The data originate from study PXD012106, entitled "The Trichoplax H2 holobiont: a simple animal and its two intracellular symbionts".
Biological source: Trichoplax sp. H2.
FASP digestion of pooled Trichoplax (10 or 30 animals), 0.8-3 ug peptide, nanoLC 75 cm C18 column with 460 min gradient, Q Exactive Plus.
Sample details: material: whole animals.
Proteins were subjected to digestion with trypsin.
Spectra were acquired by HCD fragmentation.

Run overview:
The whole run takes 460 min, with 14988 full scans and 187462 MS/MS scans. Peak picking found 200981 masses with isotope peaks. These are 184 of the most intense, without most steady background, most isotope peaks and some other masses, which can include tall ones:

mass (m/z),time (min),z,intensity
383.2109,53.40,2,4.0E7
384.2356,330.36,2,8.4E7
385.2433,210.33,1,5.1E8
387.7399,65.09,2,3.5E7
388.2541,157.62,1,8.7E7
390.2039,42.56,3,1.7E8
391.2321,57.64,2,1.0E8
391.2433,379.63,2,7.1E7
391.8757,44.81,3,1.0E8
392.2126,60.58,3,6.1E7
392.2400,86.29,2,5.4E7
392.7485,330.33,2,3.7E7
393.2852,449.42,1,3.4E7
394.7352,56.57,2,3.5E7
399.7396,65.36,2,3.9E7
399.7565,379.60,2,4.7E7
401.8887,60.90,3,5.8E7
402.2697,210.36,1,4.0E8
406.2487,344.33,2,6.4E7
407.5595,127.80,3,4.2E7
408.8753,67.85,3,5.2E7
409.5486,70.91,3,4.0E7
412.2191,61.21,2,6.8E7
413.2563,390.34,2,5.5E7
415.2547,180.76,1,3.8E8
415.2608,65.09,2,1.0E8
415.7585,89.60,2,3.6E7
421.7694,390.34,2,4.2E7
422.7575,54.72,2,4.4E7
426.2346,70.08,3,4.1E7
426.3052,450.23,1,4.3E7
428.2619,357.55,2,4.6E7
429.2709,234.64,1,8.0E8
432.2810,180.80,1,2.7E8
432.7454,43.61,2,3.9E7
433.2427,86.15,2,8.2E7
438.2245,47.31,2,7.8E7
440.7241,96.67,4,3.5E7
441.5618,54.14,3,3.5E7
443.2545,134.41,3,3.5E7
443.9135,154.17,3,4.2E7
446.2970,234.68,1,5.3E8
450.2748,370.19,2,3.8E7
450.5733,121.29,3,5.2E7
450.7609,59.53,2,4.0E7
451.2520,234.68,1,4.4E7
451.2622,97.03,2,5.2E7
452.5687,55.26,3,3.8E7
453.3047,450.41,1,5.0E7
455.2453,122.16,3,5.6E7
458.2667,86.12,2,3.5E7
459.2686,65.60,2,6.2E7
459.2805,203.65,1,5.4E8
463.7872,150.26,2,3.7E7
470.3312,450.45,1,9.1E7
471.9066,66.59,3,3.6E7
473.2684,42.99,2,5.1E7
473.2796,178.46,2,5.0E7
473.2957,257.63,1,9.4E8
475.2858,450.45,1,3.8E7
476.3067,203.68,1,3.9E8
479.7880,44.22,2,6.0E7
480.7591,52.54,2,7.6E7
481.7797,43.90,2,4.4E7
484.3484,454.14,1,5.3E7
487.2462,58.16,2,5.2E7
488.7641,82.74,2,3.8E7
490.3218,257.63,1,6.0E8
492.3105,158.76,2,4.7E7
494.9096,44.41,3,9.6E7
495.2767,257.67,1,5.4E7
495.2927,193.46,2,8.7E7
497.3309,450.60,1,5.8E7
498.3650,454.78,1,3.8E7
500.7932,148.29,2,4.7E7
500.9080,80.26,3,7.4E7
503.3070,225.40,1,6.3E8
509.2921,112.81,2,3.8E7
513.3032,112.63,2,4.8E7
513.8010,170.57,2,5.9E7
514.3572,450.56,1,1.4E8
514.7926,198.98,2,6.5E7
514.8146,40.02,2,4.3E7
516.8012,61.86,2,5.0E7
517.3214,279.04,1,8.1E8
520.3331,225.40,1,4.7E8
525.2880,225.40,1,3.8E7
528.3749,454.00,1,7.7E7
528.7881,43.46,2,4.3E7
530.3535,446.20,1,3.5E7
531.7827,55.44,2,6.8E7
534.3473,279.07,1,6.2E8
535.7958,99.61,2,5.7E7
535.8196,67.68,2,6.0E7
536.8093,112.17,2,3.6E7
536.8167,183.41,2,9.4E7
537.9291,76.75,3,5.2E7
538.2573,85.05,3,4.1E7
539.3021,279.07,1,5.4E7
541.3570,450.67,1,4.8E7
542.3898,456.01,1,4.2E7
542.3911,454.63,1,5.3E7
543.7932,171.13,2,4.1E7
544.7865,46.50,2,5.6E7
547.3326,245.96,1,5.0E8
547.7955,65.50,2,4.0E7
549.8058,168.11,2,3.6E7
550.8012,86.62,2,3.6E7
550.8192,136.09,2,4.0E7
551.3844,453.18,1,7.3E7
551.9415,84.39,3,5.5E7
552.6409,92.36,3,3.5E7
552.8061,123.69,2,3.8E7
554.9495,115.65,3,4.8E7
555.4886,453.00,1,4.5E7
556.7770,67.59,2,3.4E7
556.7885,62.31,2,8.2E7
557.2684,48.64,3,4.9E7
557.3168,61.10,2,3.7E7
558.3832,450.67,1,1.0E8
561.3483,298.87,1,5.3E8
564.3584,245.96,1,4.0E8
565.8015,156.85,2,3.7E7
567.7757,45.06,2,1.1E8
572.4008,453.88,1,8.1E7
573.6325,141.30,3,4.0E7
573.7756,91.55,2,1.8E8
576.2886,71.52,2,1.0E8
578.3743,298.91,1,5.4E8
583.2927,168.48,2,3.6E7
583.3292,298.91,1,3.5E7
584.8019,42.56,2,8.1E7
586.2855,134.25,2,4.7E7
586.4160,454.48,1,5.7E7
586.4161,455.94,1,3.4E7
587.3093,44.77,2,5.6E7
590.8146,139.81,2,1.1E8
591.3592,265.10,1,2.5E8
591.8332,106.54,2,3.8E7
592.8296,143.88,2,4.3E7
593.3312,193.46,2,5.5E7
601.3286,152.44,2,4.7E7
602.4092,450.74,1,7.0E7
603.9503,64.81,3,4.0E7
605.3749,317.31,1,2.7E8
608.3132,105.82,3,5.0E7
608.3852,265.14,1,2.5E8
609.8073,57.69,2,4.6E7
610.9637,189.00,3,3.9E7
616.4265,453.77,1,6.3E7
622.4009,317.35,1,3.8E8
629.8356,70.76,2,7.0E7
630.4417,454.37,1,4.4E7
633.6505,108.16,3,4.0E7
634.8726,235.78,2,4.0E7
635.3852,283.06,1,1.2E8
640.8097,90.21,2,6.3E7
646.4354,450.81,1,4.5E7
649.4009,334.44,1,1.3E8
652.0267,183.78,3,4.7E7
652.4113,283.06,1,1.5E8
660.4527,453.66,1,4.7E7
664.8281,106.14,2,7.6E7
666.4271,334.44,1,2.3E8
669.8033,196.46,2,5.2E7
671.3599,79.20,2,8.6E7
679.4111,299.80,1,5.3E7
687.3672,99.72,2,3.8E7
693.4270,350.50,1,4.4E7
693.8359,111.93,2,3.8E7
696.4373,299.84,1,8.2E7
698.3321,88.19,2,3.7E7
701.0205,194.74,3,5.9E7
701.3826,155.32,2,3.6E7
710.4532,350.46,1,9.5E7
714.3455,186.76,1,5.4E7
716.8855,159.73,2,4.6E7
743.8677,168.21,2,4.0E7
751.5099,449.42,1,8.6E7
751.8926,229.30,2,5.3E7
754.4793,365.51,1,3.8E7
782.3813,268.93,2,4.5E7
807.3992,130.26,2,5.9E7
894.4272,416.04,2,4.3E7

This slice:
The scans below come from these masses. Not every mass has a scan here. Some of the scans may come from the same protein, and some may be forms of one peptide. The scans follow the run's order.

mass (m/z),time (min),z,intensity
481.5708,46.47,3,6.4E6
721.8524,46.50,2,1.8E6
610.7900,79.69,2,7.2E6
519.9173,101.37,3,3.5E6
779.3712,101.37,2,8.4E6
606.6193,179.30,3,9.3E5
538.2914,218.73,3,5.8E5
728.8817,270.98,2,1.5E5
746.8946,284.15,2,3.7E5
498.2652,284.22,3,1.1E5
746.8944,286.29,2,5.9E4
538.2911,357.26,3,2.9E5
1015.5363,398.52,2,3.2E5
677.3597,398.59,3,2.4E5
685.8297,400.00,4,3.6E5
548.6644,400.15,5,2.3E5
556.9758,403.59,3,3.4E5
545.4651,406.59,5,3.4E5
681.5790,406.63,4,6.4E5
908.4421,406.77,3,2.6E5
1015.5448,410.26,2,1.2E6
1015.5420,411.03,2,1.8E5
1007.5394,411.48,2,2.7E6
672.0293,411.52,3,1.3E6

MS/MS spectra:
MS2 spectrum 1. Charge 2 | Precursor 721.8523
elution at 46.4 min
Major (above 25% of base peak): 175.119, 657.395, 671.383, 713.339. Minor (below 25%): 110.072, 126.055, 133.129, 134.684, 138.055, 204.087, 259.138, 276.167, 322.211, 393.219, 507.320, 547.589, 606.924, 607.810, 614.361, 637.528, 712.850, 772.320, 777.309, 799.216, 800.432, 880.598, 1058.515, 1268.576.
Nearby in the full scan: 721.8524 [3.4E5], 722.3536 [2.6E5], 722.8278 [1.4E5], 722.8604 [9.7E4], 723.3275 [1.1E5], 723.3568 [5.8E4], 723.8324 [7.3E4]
Matched peaks:
y1 +R: 175.119
y2 +T: 276.167
y5 +PLQ: 614.361
y6 +G: 671.383
y7 +E: 800.432
y9 +EE: 1058.515
y10++ +R: 607.810
b6: 772.320
b11: 1268.576
y2-NH3: 259.138
precursor-H2O++: 712.850
precursor-NH3++: 713.339
Likeliest peptide: NNREEEGPLQTR
Match confidence: 0.99

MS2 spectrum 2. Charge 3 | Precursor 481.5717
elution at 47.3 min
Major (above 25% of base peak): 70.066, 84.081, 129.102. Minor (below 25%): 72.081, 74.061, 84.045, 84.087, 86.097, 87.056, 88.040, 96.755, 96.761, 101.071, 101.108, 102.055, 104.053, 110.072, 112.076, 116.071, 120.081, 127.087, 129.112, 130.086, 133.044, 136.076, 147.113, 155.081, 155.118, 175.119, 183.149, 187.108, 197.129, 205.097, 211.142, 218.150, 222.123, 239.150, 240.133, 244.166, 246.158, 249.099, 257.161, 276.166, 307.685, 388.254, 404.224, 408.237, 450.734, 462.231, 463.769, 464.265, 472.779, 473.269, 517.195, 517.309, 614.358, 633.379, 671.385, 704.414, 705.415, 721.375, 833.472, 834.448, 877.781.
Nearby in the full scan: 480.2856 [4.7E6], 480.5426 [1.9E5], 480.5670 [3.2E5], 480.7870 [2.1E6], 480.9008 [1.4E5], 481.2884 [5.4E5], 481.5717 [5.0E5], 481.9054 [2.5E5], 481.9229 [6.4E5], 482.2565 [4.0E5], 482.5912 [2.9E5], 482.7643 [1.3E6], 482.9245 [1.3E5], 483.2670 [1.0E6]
The same neutral mass as scan 1, in a different charge state. Recurring here: that scan's y1, y2, y5 and y6.
Matched peaks:
y1 +R: 175.119
y2 +T: 276.166
y3 +Q: 404.224
y4 +L: 517.309
y5 +P: 614.358
y5++: 307.685
y6 +G: 671.385
a1: 87.056
P immonium: 70.066
T immonium: 74.061
E-H2O immonium: 84.045
L/I immonium: 86.097
Q immonium: 101.071
E immonium: 102.055
R immonium: 129.112
Likeliest peptide: NNREEEGPLQTR
Match confidence: 0.98

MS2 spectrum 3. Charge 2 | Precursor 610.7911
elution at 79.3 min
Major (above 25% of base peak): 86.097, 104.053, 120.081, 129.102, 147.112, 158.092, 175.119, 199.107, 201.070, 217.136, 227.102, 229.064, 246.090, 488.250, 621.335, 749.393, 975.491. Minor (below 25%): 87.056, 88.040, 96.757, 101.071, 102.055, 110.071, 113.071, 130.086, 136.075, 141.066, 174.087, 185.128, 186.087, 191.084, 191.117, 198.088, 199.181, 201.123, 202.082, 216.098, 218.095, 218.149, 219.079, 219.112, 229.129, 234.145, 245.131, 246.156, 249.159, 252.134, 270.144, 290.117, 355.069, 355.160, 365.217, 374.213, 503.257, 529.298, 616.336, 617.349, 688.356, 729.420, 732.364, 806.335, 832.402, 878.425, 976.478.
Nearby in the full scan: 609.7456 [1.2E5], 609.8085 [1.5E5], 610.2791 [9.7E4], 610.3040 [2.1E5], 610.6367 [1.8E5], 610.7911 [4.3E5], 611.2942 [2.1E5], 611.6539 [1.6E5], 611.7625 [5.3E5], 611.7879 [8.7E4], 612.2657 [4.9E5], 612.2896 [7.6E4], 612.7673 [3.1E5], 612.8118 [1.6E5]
Matched peaks:
y1 +K: 147.112
y2 +A: 218.149
y3 +F: 365.217
y6 +GAQ: 621.335
y7 +Q: 749.393
y8 +E: 878.425
y9 +P: 975.491
y9++: 488.250
b2 +MN: 246.090
y1-H2O: 129.102
y1-NH3: 130.086
y2-NH3: 201.123
y7-NH3: 732.364
b2-NH3: 229.064
a2: 218.095
internal QG-CO: 158.092
internal QG: 186.087
internal FA-CO: 191.117
internal PE-CO: 199.107
internal FA: 219.112
internal PE: 227.102
internal PEQ: 355.160
N immonium: 87.056
Q immonium: 101.071
E immonium: 102.055
M immonium: 104.053
F immonium: 120.081
Likeliest peptide: MNPEQGAQFAK
Match confidence: 0.99

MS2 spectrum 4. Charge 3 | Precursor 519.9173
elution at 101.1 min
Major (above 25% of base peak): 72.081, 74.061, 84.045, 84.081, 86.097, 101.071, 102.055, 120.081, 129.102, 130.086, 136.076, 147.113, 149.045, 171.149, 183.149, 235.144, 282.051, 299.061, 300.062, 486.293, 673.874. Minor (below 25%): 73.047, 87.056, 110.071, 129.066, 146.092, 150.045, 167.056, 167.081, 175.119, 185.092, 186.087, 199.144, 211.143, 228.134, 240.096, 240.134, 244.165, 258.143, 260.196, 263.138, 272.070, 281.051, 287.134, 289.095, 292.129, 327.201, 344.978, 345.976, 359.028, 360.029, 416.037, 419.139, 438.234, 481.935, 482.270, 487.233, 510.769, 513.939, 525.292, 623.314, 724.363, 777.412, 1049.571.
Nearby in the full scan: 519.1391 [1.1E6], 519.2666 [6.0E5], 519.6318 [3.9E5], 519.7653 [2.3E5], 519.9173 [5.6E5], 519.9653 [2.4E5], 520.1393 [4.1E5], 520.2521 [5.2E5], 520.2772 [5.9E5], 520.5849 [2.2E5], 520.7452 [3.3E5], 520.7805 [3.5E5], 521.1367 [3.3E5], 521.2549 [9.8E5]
Matched peaks:
y1 +K: 147.113
y1++: 74.061
y3 +YQ: 438.234
y5 +GQ: 623.314
y6 +T: 724.363
b2 +VV: 199.144
b3 +Q: 327.201
b4 +C(cam): 487.233
y1-H2O: 129.102
y1-NH3: 130.086
y2-NH3: 258.143
a2: 171.149
internal TGQ: 287.134
V immonium: 72.081
E-H2O immonium: 84.045
K-NH3 immonium: 84.081
Q immonium: 101.071
E immonium: 102.055
F immonium: 120.081
Y immonium: 136.076
Likeliest peptide: VVQC(cam)FAETGQYQK
Match confidence: 0.99

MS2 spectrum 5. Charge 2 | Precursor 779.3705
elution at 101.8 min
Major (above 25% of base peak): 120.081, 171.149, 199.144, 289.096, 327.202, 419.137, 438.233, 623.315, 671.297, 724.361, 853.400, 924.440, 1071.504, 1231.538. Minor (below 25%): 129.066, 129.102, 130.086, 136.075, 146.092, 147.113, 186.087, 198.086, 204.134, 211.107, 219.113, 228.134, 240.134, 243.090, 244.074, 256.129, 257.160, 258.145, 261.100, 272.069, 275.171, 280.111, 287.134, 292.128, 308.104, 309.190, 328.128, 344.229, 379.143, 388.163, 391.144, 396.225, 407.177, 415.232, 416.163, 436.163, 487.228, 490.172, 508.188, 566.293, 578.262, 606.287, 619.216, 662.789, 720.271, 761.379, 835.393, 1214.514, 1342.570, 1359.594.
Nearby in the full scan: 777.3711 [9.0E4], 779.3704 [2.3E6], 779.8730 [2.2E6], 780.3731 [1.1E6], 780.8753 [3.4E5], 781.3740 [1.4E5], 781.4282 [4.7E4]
Same neutral mass as scan 4, in a different charge state. The peaks in common include that scan's b2, b3, b4, y1, y3, y5 and y6.
Matched peaks:
y1 +K: 147.113
y2 +Q: 275.171
y3 +Y: 438.233
y4 +Q: 566.293
y5 +G: 623.315
y6 +T: 724.361
y7 +E: 853.400
y8 +A: 924.440
y9 +F: 1071.504
y10 +C(cam): 1231.538
y11 +Q: 1359.594
b2 +VV: 199.144
b3 +Q: 327.202
b4 +C(cam): 487.228
y1-H2O: 129.102
y1-NH3: 130.086
y2-H2O: 257.160
y2-NH3: 258.145
y5-NH3: 606.287
y7-H2O: 835.393
y10-NH3: 1214.514
y11-NH3: 1342.570
y11-H2O++: 671.297
b3-H2O: 309.190
a2: 171.149
internal GQ: 186.087
internal FA: 219.113
internal VQ: 228.134
internal QC(cam)-CO: 261.100
internal C(cam)F-CO: 280.111
internal TGQ: 287.134
internal QC(cam): 289.096
internal QY: 292.128
internal C(cam)F: 308.104
internal C(cam)FA: 379.143
internal VQC(cam): 388.163
internal QC(cam)F: 436.163
internal C(cam)FAE: 508.188
F immonium: 120.081
Y immonium: 136.075
Likeliest peptide: VVQC(cam)FAETGQYQK
Match confidence: 0.99

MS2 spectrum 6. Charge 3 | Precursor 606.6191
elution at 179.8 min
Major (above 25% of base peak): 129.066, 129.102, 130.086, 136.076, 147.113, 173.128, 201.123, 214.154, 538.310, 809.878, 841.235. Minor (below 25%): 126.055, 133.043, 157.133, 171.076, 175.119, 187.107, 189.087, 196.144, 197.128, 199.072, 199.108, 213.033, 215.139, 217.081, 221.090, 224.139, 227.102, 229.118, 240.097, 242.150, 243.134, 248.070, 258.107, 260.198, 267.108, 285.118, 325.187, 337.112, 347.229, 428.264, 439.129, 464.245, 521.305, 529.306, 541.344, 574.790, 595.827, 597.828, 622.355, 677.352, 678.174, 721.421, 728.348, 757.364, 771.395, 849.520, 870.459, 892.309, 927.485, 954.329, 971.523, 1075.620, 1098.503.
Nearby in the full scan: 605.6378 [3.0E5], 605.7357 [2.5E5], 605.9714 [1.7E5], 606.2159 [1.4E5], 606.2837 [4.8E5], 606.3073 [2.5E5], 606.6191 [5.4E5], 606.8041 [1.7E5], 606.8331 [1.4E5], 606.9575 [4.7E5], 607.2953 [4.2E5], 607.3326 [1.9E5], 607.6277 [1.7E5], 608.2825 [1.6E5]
Matched peaks:
y1 +K: 147.113
y2 +L: 260.198
y4 +NF: 521.305
y7 +TVK: 849.520
y9 +PE: 1075.620
y9++: 538.310
y10++ +D: 595.827
y11++ +Y: 677.352
y12++ +C(cam): 757.364
b2 +ES: 217.081
y1-H2O: 129.102
y1-NH3: 130.086
y9-H2O++: 529.306
b2-H2O: 199.072
a2: 189.087
internal C(cam)YD: 439.129
C(cam) immonium: 133.043
Y immonium: 136.076
Likeliest peptide: ESSC(cam)YDPETVKNFLK at M+1
Match confidence: 0.99

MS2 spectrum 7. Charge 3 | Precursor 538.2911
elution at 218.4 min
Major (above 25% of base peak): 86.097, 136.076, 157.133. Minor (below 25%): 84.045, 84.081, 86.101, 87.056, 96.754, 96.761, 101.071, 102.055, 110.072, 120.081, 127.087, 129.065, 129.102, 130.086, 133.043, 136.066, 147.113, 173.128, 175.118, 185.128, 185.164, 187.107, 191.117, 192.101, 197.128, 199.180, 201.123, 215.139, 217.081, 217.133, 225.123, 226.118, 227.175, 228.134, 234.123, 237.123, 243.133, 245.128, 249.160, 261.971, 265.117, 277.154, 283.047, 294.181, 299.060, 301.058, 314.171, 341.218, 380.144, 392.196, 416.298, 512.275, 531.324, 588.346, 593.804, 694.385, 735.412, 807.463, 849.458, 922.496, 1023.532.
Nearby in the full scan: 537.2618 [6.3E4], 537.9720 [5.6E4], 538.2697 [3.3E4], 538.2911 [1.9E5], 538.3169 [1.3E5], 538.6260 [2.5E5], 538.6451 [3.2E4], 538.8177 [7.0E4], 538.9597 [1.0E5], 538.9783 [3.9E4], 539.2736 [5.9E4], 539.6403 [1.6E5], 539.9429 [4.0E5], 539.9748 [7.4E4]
Matched peaks:
y1 +R: 175.118
y3 +IK: 416.298
y4 +D: 531.324
y5 +Y: 694.385
y6 +I: 807.463
y7 +D: 922.496
y8 +T: 1023.532
y8++: 512.275
y9++ +Y: 593.804
b2 +AL: 185.128
b3 +E: 314.171
a2: 157.133
internal LE-CO: 215.139
internal TD: 217.081
internal LE-H2O: 225.123
internal YT-CO: 237.123
internal LE: 243.133
internal LY-CO: 249.160
internal YT: 265.117
internal LY: 277.154
internal YTD: 380.144
E-H2O immonium: 84.045
K-NH3 immonium: 84.081
L/I immonium: 86.097
E immonium: 102.055
Y immonium: 136.076
Likeliest peptide: ALELYTDIYDIKR
Match confidence: 0.99

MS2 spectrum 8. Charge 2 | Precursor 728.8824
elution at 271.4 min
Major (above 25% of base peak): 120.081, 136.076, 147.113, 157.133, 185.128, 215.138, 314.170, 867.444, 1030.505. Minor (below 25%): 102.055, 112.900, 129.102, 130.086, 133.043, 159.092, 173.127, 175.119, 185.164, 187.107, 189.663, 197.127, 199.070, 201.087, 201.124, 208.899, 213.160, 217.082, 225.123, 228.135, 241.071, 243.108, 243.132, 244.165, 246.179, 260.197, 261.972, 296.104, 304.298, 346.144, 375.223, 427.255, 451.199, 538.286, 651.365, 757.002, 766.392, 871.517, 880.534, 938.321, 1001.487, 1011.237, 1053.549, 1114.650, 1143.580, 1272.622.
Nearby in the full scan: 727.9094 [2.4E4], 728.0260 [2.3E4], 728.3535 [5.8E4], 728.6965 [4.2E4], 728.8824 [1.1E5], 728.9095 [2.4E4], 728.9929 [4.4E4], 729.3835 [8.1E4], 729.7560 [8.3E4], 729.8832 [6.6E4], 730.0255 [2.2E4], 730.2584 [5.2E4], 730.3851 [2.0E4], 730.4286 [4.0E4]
Against scan 7, the neutral mass is about 156.10 Da lighter. Shared peaks include that scan's b2 and b3. Shifted by that mass: scan 7's y3 to 260.197 (y2 here), y4 to 375.223 (y3 here), y5 to 538.286 (y4 here), y6 to 651.365 (y5 here), y7 to 766.392 (y6 here).
Matched peaks:
y1 +K: 147.113
y2 +I: 260.197
y3 +D: 375.223
y4 +Y: 538.286
y5 +I: 651.365
y6 +D: 766.392
y7 +T: 867.444
y8 +Y: 1030.505
y9 +L: 1143.580
y10 +E: 1272.622
b2 +AL: 185.128
b3 +E: 314.170
b4 +L: 427.255
y1-H2O: 129.102
y1-NH3: 130.086
a2: 157.133
internal TD-H2O: 199.070
internal LE-CO: 215.138
internal TD: 217.082
internal LE-H2O: 225.123
internal LE: 243.132
E immonium: 102.055
Y immonium: 136.076
Likeliest peptide: ALELYTDIYDIK
Match confidence: 0.99

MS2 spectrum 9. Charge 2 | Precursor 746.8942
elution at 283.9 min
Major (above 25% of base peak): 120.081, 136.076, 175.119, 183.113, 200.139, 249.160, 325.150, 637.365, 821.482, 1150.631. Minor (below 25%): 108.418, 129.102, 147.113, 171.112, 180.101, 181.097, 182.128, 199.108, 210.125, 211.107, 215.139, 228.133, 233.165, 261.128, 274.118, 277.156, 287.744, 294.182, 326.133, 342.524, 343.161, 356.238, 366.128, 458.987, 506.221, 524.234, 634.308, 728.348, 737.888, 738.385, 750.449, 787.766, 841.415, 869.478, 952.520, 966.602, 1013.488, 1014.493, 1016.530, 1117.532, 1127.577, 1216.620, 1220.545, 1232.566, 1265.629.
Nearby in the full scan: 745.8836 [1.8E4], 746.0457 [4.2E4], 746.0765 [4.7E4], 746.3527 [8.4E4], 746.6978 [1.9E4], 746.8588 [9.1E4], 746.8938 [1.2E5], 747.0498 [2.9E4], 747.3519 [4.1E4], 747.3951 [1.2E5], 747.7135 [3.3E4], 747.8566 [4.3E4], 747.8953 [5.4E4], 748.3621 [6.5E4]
Matched peaks:
y1 +R: 175.119
y5: 637.365
y6 +L: 750.449
y7 +A: 821.482
y8 +M: 952.520
y10 +PT: 1150.631
b2 +QV: 228.133
b3 +D: 343.161
b2-H2O: 210.125
b2-NH3: 211.107
b3-H2O: 325.150
b3-NH3: 326.133
b5-NH3: 524.234
a2: 200.139
precursor-H2O++: 737.888
precursor-NH3++: 738.385
internal PT-CO: 171.112
internal PT-H2O: 181.097
internal PT: 199.108
internal YL-CO: 249.160
internal YL: 277.156
Y immonium: 136.076
Likeliest peptide: QVDPTMALSVYLR
Match confidence: 0.99

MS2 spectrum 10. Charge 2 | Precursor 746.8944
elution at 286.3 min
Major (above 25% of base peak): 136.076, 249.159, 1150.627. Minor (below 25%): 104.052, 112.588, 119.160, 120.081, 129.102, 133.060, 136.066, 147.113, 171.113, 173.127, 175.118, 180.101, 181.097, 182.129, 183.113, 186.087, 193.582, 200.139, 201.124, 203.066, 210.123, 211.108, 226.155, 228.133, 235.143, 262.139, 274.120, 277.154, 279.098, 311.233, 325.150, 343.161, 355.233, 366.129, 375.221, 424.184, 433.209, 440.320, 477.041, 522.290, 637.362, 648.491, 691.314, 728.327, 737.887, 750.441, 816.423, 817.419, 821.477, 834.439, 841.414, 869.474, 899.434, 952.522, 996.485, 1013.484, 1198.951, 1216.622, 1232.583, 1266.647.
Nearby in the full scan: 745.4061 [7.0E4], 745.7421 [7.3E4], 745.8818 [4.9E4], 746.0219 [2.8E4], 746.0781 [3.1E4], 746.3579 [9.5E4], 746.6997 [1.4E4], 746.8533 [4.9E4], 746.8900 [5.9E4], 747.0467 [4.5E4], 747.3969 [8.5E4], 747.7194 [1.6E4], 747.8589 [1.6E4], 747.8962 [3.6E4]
Same precursor as scan 9, but 2 min later. The peaks in common include that scan's b2, b3, y1, y5, y6, y7, y8 and y10.
Matched peaks:
y1 +R: 175.118
y5: 637.362
y6 +L: 750.441
y7 +A: 821.477
y8 +M: 952.522
y10 +PT: 1150.627
b2 +QV: 228.133
b3 +D: 343.161
b2-H2O: 210.123
b2-NH3: 211.108
b3-H2O: 325.150
a2: 200.139
precursor-H2O++: 737.887
M immonium: 104.052
Y immonium: 136.076
Likeliest peptide: QVDPTMALSVYLR
Match confidence: 0.99

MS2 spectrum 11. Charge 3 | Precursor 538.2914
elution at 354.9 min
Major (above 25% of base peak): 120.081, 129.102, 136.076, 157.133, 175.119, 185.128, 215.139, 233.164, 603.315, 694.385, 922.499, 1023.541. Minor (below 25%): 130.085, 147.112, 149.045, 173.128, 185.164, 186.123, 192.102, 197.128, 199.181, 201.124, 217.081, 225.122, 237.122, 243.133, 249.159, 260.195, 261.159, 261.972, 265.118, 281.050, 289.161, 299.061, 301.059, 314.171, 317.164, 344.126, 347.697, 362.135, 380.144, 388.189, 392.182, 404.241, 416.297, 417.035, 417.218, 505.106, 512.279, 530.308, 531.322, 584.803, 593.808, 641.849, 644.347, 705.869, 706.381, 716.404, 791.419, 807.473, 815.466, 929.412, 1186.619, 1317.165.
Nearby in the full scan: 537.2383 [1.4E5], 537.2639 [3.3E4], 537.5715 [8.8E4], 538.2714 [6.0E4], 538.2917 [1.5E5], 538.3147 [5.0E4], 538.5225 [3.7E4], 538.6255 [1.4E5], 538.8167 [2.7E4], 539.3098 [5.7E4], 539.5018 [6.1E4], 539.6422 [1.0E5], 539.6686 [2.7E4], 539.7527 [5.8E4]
Same precursor as scan 7, but 136 min later. Recurring here: that scan's y3, y4, y5, y6, y7, y8, y8++ and y9++.
Matched peaks:
y1 +R: 175.119
y3 +IK: 416.297
y4 +D: 531.322
y5 +Y: 694.385
y5++: 347.697
y6 +I: 807.473
y6++: 404.241
y7 +D: 922.499
y8 +T: 1023.541
y8++: 512.279
y9 +Y: 1186.619
y9++: 593.808
b2 +AL: 185.128
b3 +E: 314.171
y9-H2O++: 584.803
y11-H2O++: 705.869
a2: 157.133
internal LE-CO: 215.139
internal TD: 217.081
internal LE-H2O: 225.122
internal YT-CO: 237.122
internal LE: 243.133
internal YT: 265.118
internal YTD-H2O: 362.135
internal YTD: 380.144
internal DIY: 392.182
Y immonium: 136.076
Likeliest peptide: ALELYTDIYDIKR
Match confidence: 0.99

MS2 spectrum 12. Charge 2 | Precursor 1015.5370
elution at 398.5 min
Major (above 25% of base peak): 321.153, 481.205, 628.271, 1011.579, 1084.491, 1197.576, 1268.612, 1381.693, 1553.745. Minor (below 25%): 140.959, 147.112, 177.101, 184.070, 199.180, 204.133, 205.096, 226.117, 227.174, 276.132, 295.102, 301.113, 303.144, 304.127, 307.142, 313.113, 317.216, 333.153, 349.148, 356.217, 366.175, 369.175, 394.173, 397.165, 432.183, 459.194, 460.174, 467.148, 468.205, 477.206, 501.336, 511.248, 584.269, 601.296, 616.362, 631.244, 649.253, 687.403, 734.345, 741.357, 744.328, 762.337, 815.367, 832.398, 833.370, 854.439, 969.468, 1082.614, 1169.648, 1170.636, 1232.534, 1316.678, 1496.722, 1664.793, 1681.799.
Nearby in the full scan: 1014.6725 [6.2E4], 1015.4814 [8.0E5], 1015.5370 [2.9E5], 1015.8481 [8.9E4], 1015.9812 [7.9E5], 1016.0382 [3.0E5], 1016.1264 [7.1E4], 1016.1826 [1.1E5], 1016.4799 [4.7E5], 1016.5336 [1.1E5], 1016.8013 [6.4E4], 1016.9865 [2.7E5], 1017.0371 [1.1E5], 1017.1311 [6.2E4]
Matched peaks:
y1 +K: 147.112
y2 +G: 204.133
y3 +L: 317.216
y5 +AI: 501.336
y6 +D: 616.362
y7 +A: 687.403
y10 +PQV: 1011.579
y11 +A: 1082.614
y12 +S: 1169.648
y13 +M(ox): 1316.678
b2 +LL: 227.174
b3 +E: 356.217
b5 +MN: 601.296
b5-NH3: 584.269
a2: 199.180
internal PQVAD: 511.248
Likeliest peptide: LLEMNLM(ox)SAPQVADAILGK
Match confidence: 0.99
Further peaks fit a co-eluting peptide: GSGFQGDIALDDLLFSSC(cam)K/2 at m/z 1015.48, with y2 307.142, b4 349.148, y3 394.173, b5 477.206, y4 481.205, y5 628.271, b7 649.253, y6 741.357, b8 762.337, b9 833.370, y7 854.439, y8 969.468, y9 1084.491, y10 1197.576, y11 1268.612, y12 1381.693, y13 1496.722, y14 1553.745, y15 1681.799

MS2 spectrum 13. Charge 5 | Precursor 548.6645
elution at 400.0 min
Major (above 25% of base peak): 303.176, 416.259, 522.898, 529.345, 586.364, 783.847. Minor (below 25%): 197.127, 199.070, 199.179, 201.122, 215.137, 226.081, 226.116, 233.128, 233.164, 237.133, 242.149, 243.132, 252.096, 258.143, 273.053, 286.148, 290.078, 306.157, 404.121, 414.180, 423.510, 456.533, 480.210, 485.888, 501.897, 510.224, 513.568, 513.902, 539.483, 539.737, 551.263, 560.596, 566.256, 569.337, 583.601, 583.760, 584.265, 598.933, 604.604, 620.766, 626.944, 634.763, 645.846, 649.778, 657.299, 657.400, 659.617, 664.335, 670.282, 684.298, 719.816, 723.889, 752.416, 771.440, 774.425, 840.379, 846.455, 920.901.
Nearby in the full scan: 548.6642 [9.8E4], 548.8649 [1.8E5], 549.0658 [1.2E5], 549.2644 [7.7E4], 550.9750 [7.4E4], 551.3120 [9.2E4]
Matched peaks:
y2 +QR: 303.176
y3 +L: 416.259
y4 +L: 529.345
y5 +G: 586.364
y6 +A: 657.400
y7 +N: 771.440
b5: 670.282
b10++: 634.763
b10+++: 423.510
b11++ +V: 684.298
b11+++: 456.533
b12++ +A: 719.816
b12+++: 480.210
b13++ +Q: 783.847
b13+++: 522.898
b14++ +L: 840.379
b14+++: 560.596
y2-NH3: 286.148
y5-NH3: 569.337
internal HV: 237.133
internal QL: 242.149
internal C(cam)E: 290.078
internal C(cam)EN: 404.121
Likeliest peptide: HM(ox)FTHFDQAHVAQLC(cam)ENAGLLQR
Match confidence: 0.99

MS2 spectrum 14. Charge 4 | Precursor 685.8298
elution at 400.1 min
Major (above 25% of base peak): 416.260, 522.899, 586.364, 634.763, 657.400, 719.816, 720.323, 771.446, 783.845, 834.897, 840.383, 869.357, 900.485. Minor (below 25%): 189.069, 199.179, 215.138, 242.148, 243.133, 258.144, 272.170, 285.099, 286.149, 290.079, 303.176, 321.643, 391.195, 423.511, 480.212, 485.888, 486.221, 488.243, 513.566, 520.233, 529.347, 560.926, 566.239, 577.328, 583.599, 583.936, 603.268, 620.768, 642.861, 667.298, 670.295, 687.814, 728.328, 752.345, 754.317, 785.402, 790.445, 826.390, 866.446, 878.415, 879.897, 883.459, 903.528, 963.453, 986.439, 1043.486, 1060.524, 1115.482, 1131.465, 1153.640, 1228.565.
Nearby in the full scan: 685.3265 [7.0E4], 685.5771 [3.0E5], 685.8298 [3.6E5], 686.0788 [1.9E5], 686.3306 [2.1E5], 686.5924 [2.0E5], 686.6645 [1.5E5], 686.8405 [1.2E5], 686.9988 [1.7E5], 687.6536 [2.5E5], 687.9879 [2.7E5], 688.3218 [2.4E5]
Matched peaks:
y2 +QR: 303.176
y3 +L: 416.260
y4 +L: 529.347
y5 +G: 586.364
y6 +A: 657.400
y7 +N: 771.446
y8 +E: 900.485
y9 +C(cam): 1060.524
b2 +HM(ox): 285.099
b9: 1131.465
b9++: 566.239
b10++ +H: 634.763
b10+++: 423.511
b12++ +VA: 719.816
b12+++: 480.212
b13++ +Q: 783.845
b13+++: 522.899
b14++ +L: 840.383
y2-NH3: 286.149
y8-NH3: 883.459
y9-NH3: 1043.486
internal QL: 242.148
internal C(cam)E: 290.079
b12++ iso1: 720.323
Likeliest peptide: HM(ox)FTHFDQAHVAQLC(cam)ENAGLLQR at M+1
Match confidence: 0.98

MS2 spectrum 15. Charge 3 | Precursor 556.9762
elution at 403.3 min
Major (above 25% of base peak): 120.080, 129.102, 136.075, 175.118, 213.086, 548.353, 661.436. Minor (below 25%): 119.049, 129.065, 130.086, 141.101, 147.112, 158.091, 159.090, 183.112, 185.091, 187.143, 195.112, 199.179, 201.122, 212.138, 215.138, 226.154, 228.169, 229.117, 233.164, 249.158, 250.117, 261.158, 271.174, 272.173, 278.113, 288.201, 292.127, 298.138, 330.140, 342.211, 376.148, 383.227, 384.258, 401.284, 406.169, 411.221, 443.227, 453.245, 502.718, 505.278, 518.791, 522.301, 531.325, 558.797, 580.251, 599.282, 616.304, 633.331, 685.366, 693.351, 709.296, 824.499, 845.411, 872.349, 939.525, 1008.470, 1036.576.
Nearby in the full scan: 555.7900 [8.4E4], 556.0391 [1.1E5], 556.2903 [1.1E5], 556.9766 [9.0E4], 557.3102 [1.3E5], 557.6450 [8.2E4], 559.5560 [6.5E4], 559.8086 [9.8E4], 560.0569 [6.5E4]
Matched peaks:
y1 +R: 175.118
y2 +L: 288.201
y3 +L: 401.284
y4 +F: 548.353
y5 +I: 661.436
y6 +Y: 824.499
y7 +D: 939.525
y8 +P: 1036.576
y8++: 518.791
b2 +KV: 228.169
b3 +N: 342.211
b4 +Y: 505.278
b5 +Q: 633.331
b7 +PD: 845.411
b8 +Y: 1008.470
y1-NH3: 158.091
y2-NH3: 271.174
y3-NH3: 384.258
y4-NH3: 531.325
b5-NH3: 616.304
internal PD-CO: 185.091
internal PD: 213.086
internal IF-CO: 233.164
internal NY-CO: 250.117
internal IF: 261.158
internal NY: 278.113
internal YQ: 292.127
internal PDY: 376.148
internal NYQ: 406.169
F immonium: 120.080
Y immonium: 136.075
Likeliest peptide: KVNYQPDYIFLLR
Match confidence: 0.99

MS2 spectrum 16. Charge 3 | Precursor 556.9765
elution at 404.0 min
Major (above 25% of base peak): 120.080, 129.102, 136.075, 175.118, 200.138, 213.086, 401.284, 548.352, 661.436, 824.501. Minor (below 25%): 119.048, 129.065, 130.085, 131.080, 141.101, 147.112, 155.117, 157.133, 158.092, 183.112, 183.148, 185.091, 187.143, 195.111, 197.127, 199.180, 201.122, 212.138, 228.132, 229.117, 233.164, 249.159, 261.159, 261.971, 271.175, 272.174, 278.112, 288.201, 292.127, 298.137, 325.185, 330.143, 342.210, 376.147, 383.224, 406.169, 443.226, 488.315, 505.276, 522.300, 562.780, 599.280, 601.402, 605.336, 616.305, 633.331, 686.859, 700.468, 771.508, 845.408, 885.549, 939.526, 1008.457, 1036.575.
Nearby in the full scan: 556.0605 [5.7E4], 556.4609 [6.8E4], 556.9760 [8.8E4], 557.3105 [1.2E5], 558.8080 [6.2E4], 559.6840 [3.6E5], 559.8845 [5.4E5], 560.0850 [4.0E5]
Same precursor as scan 15. Recurring here: that scan's y1, y2, y3, y4, y5, y6, y7 and y8.
Matched peaks:
y1 +R: 175.118
y2 +L: 288.201
y3 +L: 401.284
y4 +F: 548.352
y5 +I: 661.436
y6 +Y: 824.501
y7 +D: 939.526
y8 +P: 1036.575
b3 +KVN: 342.210
b4 +Y: 505.276
b5 +Q: 633.331
b7 +PD: 845.408
y1-NH3: 158.092
y2-NH3: 271.175
b3-NH3: 325.185
b5-NH3: 616.305
a5: 605.336
internal PD-CO: 185.091
internal PD: 213.086
internal IF-CO: 233.164
internal IF: 261.159
internal NY: 278.112
internal YQ: 292.127
internal PDY: 376.147
internal NYQ: 406.169
F immonium: 120.080
Y immonium: 136.075
Likeliest peptide: KVNYQPDYIFLLR
Match confidence: 0.99

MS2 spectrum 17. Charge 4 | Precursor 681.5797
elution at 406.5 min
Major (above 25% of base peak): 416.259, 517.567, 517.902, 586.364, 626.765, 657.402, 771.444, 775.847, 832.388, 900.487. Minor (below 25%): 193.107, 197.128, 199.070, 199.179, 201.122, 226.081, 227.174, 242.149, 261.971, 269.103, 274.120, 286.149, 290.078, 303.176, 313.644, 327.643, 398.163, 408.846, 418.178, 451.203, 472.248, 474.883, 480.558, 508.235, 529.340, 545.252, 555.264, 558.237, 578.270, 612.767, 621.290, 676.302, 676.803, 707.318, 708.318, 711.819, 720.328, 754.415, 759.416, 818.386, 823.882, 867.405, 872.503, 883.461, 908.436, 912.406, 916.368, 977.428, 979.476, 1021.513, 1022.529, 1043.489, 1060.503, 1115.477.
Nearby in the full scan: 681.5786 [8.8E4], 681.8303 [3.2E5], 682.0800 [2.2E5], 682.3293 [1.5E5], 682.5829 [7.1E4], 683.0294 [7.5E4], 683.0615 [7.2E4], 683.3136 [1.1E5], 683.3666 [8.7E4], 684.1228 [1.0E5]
Compared with scan 13, the neutral mass is about 16.00 Da lighter. Recurring here: scan 13's y2, y3, y4, y5, y6 and y7. Moved by the same mass, divided by the ion's charge: scan 13's b10++ to 626.765, b10+++ to 418.178, b11++ to 676.302, b11+++ to 451.203, b12++ to 711.819.
Matched peaks:
y2 +QR: 303.176
y3 +L: 416.259
y4 +L: 529.340
y5 +G: 586.364
y6 +A: 657.402
y7 +N: 771.444
y8 +E: 900.487
y9 +C(cam): 1060.503
b2 +HM: 269.103
b5++ +FTH: 327.643
b7 +FD: 916.368
b9 +QA: 1115.477
b9++: 558.237
b10++ +H: 626.765
b10+++: 418.178
b11++ +V: 676.302
b11+++: 451.203
b12++ +A: 711.819
b12+++: 474.883
b13++ +Q: 775.847
b13+++: 517.567
b14++ +L: 832.388
b14+++: 555.264
b15++ +C(cam): 912.406
y2-NH3: 286.149
y7-NH3: 754.415
y8-NH3: 883.461
y9-NH3: 1043.489
b3-H2O: 398.163
b14-NH3++: 823.882
precursor+++: 908.436
internal LL-CO: 199.179
internal LL: 227.174
internal QL: 242.149
internal LC(cam): 274.120
internal C(cam)E: 290.078
b13+++ iso1: 517.902
b11++ iso1: 676.803
Likeliest peptide: HMFTHFDQAHVAQLC(cam)ENAGLLQR
Match confidence: 0.99

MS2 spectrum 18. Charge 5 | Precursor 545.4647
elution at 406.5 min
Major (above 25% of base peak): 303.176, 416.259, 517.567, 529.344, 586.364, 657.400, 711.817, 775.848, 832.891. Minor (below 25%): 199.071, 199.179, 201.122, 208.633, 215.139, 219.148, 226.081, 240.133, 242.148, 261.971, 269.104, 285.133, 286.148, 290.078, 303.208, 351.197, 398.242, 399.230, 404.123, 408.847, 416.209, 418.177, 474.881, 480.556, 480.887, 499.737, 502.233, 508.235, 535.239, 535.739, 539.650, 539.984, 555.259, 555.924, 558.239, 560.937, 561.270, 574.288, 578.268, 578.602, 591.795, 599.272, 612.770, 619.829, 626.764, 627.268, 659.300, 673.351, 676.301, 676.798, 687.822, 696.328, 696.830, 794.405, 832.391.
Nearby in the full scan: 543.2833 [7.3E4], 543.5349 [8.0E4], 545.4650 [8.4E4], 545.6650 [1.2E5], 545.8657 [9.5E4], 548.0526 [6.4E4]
The same neutral mass as scan 17, in a different charge state and at about the same time. Recurring here: scan 17's b13+++, b14++, b14+++, y2, y3, y4, y5 and y6.
Matched peaks:
y2 +QR: 303.176
y3 +L: 416.259
y3++: 208.633
y4 +L: 529.344
y5 +G: 586.364
y6 +A: 657.400
b2 +HM: 269.104
b9++: 558.239
b10++ +H: 626.764
b10+++: 418.177
b11++ +V: 676.301
b12++ +A: 711.817
b12+++: 474.881
b13++ +Q: 775.848
b13+++: 517.567
b14++ +L: 832.391
b14+++: 555.259
y2-NH3: 286.148
y3-NH3: 399.230
internal QL: 242.148
internal HF: 285.133
internal C(cam)E: 290.078
internal C(cam)EN: 404.123
b10++ iso1: 627.268
b14++ iso1: 832.891
Likeliest peptide: HMFTHFDQAHVAQLC(cam)ENAGLLQR
Match confidence: 0.99

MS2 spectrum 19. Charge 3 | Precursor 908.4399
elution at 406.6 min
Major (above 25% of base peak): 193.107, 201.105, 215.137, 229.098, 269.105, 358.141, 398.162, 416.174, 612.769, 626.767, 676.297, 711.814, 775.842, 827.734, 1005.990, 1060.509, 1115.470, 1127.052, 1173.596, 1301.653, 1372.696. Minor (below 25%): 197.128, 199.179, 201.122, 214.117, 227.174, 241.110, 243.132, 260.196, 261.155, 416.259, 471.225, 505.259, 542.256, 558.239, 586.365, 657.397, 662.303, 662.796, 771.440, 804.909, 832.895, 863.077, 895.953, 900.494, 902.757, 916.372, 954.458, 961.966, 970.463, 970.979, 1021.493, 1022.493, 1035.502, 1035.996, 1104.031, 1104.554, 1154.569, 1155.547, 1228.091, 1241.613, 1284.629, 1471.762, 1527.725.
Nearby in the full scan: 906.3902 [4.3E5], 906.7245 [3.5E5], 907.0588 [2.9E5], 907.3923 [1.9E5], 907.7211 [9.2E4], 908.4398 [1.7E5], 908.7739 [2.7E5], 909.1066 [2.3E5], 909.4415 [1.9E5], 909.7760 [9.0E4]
Same neutral mass as scan 17, at another charge and at about the same time. Shared peaks include that scan's b12++, b13++, y3, y5, y6, y7, y8 and y9.
Matched peaks:
y3 +LQR: 416.259
y5 +GL: 586.365
y6 +A: 657.397
y7 +N: 771.440
y8 +E: 900.494
y9 +C(cam): 1060.509
y10 +L: 1173.596
y11 +Q: 1301.653
y12 +A: 1372.696
y13 +V: 1471.762
y14++ +H: 804.909
y17++ +DQA: 961.966
y18++ +F: 1035.502
y19++ +H: 1104.031
y20++ +T: 1154.569
y21++ +F: 1228.091
b2 +HM: 269.105
b3 +F: 416.174
b7: 916.372
b9 +QA: 1115.470
b9++: 558.239
b10++ +H: 626.767
b11++ +V: 676.297
b12++ +A: 711.814
b13++ +Q: 775.842
y11-NH3: 1284.629
y16-NH3++: 895.953
b3-H2O: 398.162
a2: 241.110
precursor-NH3+++: 902.757
internal LL-CO: 199.179
internal LL: 227.174
y18++ iso1: 1035.996
Likeliest peptide: HMFTHFDQAHVAQLC(cam)ENAGLLQR
Match confidence: 0.99

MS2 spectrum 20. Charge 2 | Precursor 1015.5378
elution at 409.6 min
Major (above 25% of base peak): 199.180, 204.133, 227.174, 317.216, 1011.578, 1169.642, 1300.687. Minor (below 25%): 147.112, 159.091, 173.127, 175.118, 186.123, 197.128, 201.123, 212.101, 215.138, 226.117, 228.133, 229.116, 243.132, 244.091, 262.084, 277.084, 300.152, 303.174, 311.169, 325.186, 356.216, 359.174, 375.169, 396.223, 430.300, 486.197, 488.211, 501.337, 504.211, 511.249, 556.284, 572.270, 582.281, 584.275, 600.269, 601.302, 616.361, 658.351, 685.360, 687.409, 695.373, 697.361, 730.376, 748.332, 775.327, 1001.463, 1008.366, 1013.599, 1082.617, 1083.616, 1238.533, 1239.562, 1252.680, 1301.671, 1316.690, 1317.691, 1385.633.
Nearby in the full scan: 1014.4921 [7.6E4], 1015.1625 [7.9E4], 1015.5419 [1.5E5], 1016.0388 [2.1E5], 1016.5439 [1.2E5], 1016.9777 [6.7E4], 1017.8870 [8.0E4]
The same precursor as scan 12, but 11 min later. A modification may sit on another residue here, which would move the fragments between the two sites. Recurring here: that scan's y1, y2, y3, y5, y6, y10, y11 and y12.
Matched peaks:
y1 +K: 147.112
y2 +G: 204.133
y3 +L: 317.216
y4 +I: 430.300
y5 +A: 501.337
y6 +D: 616.361
y10: 1011.578
y11 +A: 1082.617
y12 +S: 1169.642
y13 +M: 1300.687
b2 +LL: 227.174
b3 +E: 356.216
b6 +M(ox)NL: 730.376
y2-H2O: 186.123
b5-NH3: 600.269
a2: 199.180
internal LE-CO: 215.138
internal PQ: 226.117
internal NL: 228.133
internal LE: 243.132
internal M(ox)N: 262.084
internal EM(ox): 277.084
internal DAI: 300.152
internal PQV: 325.186
internal NLM: 359.174
internal M(ox)NL: 375.169
internal APQV: 396.223
internal LEM(ox)N: 504.211
internal PQVAD: 511.249
y11 iso1: 1083.616
Likeliest peptide: LLEM(ox)NLMSAPQVADAILGK
Match confidence: 0.65
Lower-ranked matches: LLEMNLM(ox)SAPQVADAILGK (prob. 0.35)
Localization is not certain.

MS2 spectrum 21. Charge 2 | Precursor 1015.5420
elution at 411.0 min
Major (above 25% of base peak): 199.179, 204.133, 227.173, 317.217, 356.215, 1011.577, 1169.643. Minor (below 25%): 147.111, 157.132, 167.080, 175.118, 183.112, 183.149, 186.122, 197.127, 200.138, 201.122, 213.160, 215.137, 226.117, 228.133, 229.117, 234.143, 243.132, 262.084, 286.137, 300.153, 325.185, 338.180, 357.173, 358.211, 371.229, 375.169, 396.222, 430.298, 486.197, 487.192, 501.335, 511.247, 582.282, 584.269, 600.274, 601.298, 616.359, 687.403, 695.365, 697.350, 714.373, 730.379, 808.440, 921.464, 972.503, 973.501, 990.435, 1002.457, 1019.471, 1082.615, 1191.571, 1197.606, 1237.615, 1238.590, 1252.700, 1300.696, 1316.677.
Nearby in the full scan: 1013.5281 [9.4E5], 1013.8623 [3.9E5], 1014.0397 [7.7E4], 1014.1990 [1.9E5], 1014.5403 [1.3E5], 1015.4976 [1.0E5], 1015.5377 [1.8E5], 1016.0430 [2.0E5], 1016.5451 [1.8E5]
The same precursor as scan 12, but 13 min later. The peaks in common include that scan's y3, y5, y6, y7, y10, y11, y12 and y13.
Matched peaks:
y1 +K: 147.111
y2 +G: 204.133
y3 +L: 317.217
y4 +I: 430.298
y5 +A: 501.335
y6 +D: 616.359
y7 +A: 687.403
y10 +PQV: 1011.577
y11 +A: 1082.615
y12 +S: 1169.643
y13 +M(ox): 1316.677
b2 +LL: 227.173
b3 +E: 356.215
b5 +MN: 601.298
b6 +L: 714.373
b9 +M(ox)SA: 1019.471
y2-H2O: 186.122
b5-NH3: 584.269
b6-NH3: 697.350
b9-NH3: 1002.457
a2: 199.179
internal NL-CO: 200.138
internal LE-CO: 215.137
internal PQ: 226.117
internal NL: 228.133
internal LE: 243.132
internal VAD: 286.137
internal DAI: 300.153
internal PQV: 325.185
internal VADA: 357.173
internal NLM(ox): 375.169
internal APQV: 396.222
internal PQVAD: 511.247
internal PQVADA: 582.282
Likeliest peptide: LLEMNLM(ox)SAPQVADAILGK
Match confidence: 0.90

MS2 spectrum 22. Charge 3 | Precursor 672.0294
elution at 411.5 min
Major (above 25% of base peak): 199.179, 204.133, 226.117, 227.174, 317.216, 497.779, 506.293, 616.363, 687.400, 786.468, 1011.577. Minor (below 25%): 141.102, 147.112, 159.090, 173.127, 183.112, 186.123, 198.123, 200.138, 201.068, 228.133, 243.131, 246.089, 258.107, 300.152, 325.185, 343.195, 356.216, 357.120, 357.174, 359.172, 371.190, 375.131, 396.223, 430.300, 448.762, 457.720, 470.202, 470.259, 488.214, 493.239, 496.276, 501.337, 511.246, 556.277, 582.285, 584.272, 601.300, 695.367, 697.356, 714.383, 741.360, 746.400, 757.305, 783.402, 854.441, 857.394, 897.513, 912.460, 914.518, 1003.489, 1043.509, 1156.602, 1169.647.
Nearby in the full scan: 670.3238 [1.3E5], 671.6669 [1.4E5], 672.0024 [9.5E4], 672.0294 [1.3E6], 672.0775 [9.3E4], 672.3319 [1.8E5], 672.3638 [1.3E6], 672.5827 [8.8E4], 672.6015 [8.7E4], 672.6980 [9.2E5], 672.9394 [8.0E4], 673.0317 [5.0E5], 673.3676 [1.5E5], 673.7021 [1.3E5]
Against scan 12, the neutral mass is about 15.99 Da lighter. Shared peaks include that scan's y1, y2, y3, y5, y6, y7, y10 and y12.
Matched peaks:
y1 +K: 147.112
y2 +G: 204.133
y3 +L: 317.216
y4 +I: 430.300
y5 +A: 501.337
y6 +D: 616.363
y7 +A: 687.400
y8 +V: 786.468
y9 +Q: 914.518
y10 +P: 1011.577
y10++: 506.293
y12 +SA: 1169.647
b2 +LL: 227.174
b3 +E: 356.216
b5 +MN: 601.300
b6 +L: 714.383
b9 +MSA: 1003.489
y2-H2O: 186.123
y9-H2O++: 448.762
y10-NH3++: 497.779
b5-NH3: 584.272
b6-NH3: 697.356
a2: 199.179
internal PQ-CO: 198.123
internal NL-CO: 200.138
internal PQ: 226.117
internal NL: 228.133
internal LE: 243.131
internal MN: 246.089
internal ADA: 258.107
internal DAI: 300.152
internal PQV: 325.185
internal EMN-H2O: 357.120
internal VADA: 357.174
internal MNL: 359.172
internal ADAI: 371.190
internal EMN: 375.131
internal APQV: 396.223
internal LEMN: 488.214
internal PQVAD: 511.246
internal PQVADA: 582.285
Likeliest peptide: LLEMNLMSAPQVADAILGK
Match confidence: 0.99

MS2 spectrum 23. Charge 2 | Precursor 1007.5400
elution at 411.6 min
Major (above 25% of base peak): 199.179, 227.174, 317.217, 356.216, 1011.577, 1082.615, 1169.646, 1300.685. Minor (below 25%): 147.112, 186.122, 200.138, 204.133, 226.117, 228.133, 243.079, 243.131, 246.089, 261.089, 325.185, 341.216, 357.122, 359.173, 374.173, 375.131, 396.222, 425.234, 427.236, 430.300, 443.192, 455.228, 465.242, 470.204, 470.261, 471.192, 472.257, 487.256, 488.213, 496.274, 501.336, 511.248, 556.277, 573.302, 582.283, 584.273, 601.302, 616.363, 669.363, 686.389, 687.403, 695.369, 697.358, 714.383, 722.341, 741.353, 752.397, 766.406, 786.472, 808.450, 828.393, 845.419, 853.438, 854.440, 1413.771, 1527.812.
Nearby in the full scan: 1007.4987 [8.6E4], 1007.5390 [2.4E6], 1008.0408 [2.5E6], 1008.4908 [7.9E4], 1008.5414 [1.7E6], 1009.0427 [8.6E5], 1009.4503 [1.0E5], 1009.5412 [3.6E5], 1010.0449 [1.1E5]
The same neutral mass as scan 22, in a different charge state and at about the same time. The peaks in common include scan 22's y3, y4, y5, y6, y7, y8, y10 and y12.
Matched peaks:
y1 +K: 147.112
y2 +G: 204.133
y3 +L: 317.217
y4 +I: 430.300
y5 +A: 501.336
y6 +D: 616.363
y7 +A: 687.403
y8 +V: 786.472
y10 +PQ: 1011.577
y11 +A: 1082.615
y12 +S: 1169.646
y13 +M: 1300.685
y14 +L: 1413.771
y15 +N: 1527.812
b2 +LL: 227.174
b3 +E: 356.216
b4 +M: 487.256
b5 +N: 601.302
b6 +L: 714.383
b7 +M: 845.419
y2-H2O: 186.122
b5-NH3: 584.273
b6-NH3: 697.358
b7-NH3: 828.393
a2: 199.179
a5: 573.302
a6: 686.389
internal NL-CO: 200.138
internal PQ: 226.117
internal NL: 228.133
internal EM-H2O: 243.079
internal LE: 243.131
internal MN: 246.089
internal EM: 261.089
internal PQV: 325.185
internal EMN-H2O: 357.122
internal MNL: 359.173
internal LEM: 374.173
internal EMN: 375.131
internal APQV: 396.222
internal LEMN: 488.213
internal PQVAD: 511.248
internal PQVADA: 582.283
Likeliest peptide: LLEMNLMSAPQVADAILGK
Match confidence: 0.99

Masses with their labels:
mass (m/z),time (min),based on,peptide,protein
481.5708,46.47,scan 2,NNREEEGPLQTR,Clathrin heavy chain (B3SAN9)
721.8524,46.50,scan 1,NNREEEGPLQTR,Clathrin heavy chain (B3SAN9)
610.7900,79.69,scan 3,MNPEQGAQFAK,Clathrin heavy chain (B3SAN9)
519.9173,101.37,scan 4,VVQC(cam)FAETGQYQK,Clathrin heavy chain (B3SAN9)
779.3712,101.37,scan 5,VVQC(cam)FAETGQYQK,Clathrin heavy chain (B3SAN9)
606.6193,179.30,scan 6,ESSC(cam)YDPETVKNFLK at M+1,Clathrin heavy chain (B3SAN9)
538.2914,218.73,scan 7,ALELYTDIYDIKR,Clathrin heavy chain (B3SAN9)
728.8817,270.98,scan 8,ALELYTDIYDIK,Clathrin heavy chain (B3SAN9)
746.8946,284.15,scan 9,QVDPTMALSVYLR,Clathrin heavy chain (B3SAN9)
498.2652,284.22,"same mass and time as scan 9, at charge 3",QVDPTMALSVYLR,Clathrin heavy chain (B3SAN9)
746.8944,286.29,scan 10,QVDPTMALSVYLR,Clathrin heavy chain (B3SAN9)
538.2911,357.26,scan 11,ALELYTDIYDIKR,Clathrin heavy chain (B3SAN9)
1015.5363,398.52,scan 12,LLEMNLM(ox)SAPQVADAILGK,Clathrin heavy chain (B3SAN9)
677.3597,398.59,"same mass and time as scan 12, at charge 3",LLEMNLM(ox)SAPQVADAILGK,Clathrin heavy chain (B3SAN9)
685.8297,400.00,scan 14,HM(ox)FTHFDQAHVAQLC(cam)ENAGLLQR at M+1,Clathrin heavy chain (B3SAN9)
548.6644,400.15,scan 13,HM(ox)FTHFDQAHVAQLC(cam)ENAGLLQR,Clathrin heavy chain (B3SAN9)
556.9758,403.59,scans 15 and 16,KVNYQPDYIFLLR,Clathrin heavy chain (B3SAN9)
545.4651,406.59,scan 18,HMFTHFDQAHVAQLC(cam)ENAGLLQR,Clathrin heavy chain (B3SAN9)
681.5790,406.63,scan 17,HMFTHFDQAHVAQLC(cam)ENAGLLQR,Clathrin heavy chain (B3SAN9)
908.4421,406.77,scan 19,HMFTHFDQAHVAQLC(cam)ENAGLLQR,Clathrin heavy chain (B3SAN9)
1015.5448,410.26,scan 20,LLEM(ox)NLMSAPQVADAILGK (site uncertain),Clathrin heavy chain (B3SAN9)
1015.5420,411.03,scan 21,LLEMNLM(ox)SAPQVADAILGK,Clathrin heavy chain (B3SAN9)
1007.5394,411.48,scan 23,LLEMNLMSAPQVADAILGK,Clathrin heavy chain (B3SAN9)
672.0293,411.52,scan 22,LLEMNLMSAPQVADAILGK,Clathrin heavy chain (B3SAN9)

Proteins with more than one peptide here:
- Scans 1, 2, 3, 4, 5, 6, 7, 8, 9, 10, 11, 12, 13, 14, 15, 16, 17, 18, 19, 20, 21, 22 and 23: 10 peptides of Clathrin heavy chain (TRIADDRAFT_51044, B3SAN9, Trichoplax adhaerens). These scans cover residues 471-483, 490-502, 509-521, 526-536, 574-640 and 752-766 of its 1690 residues.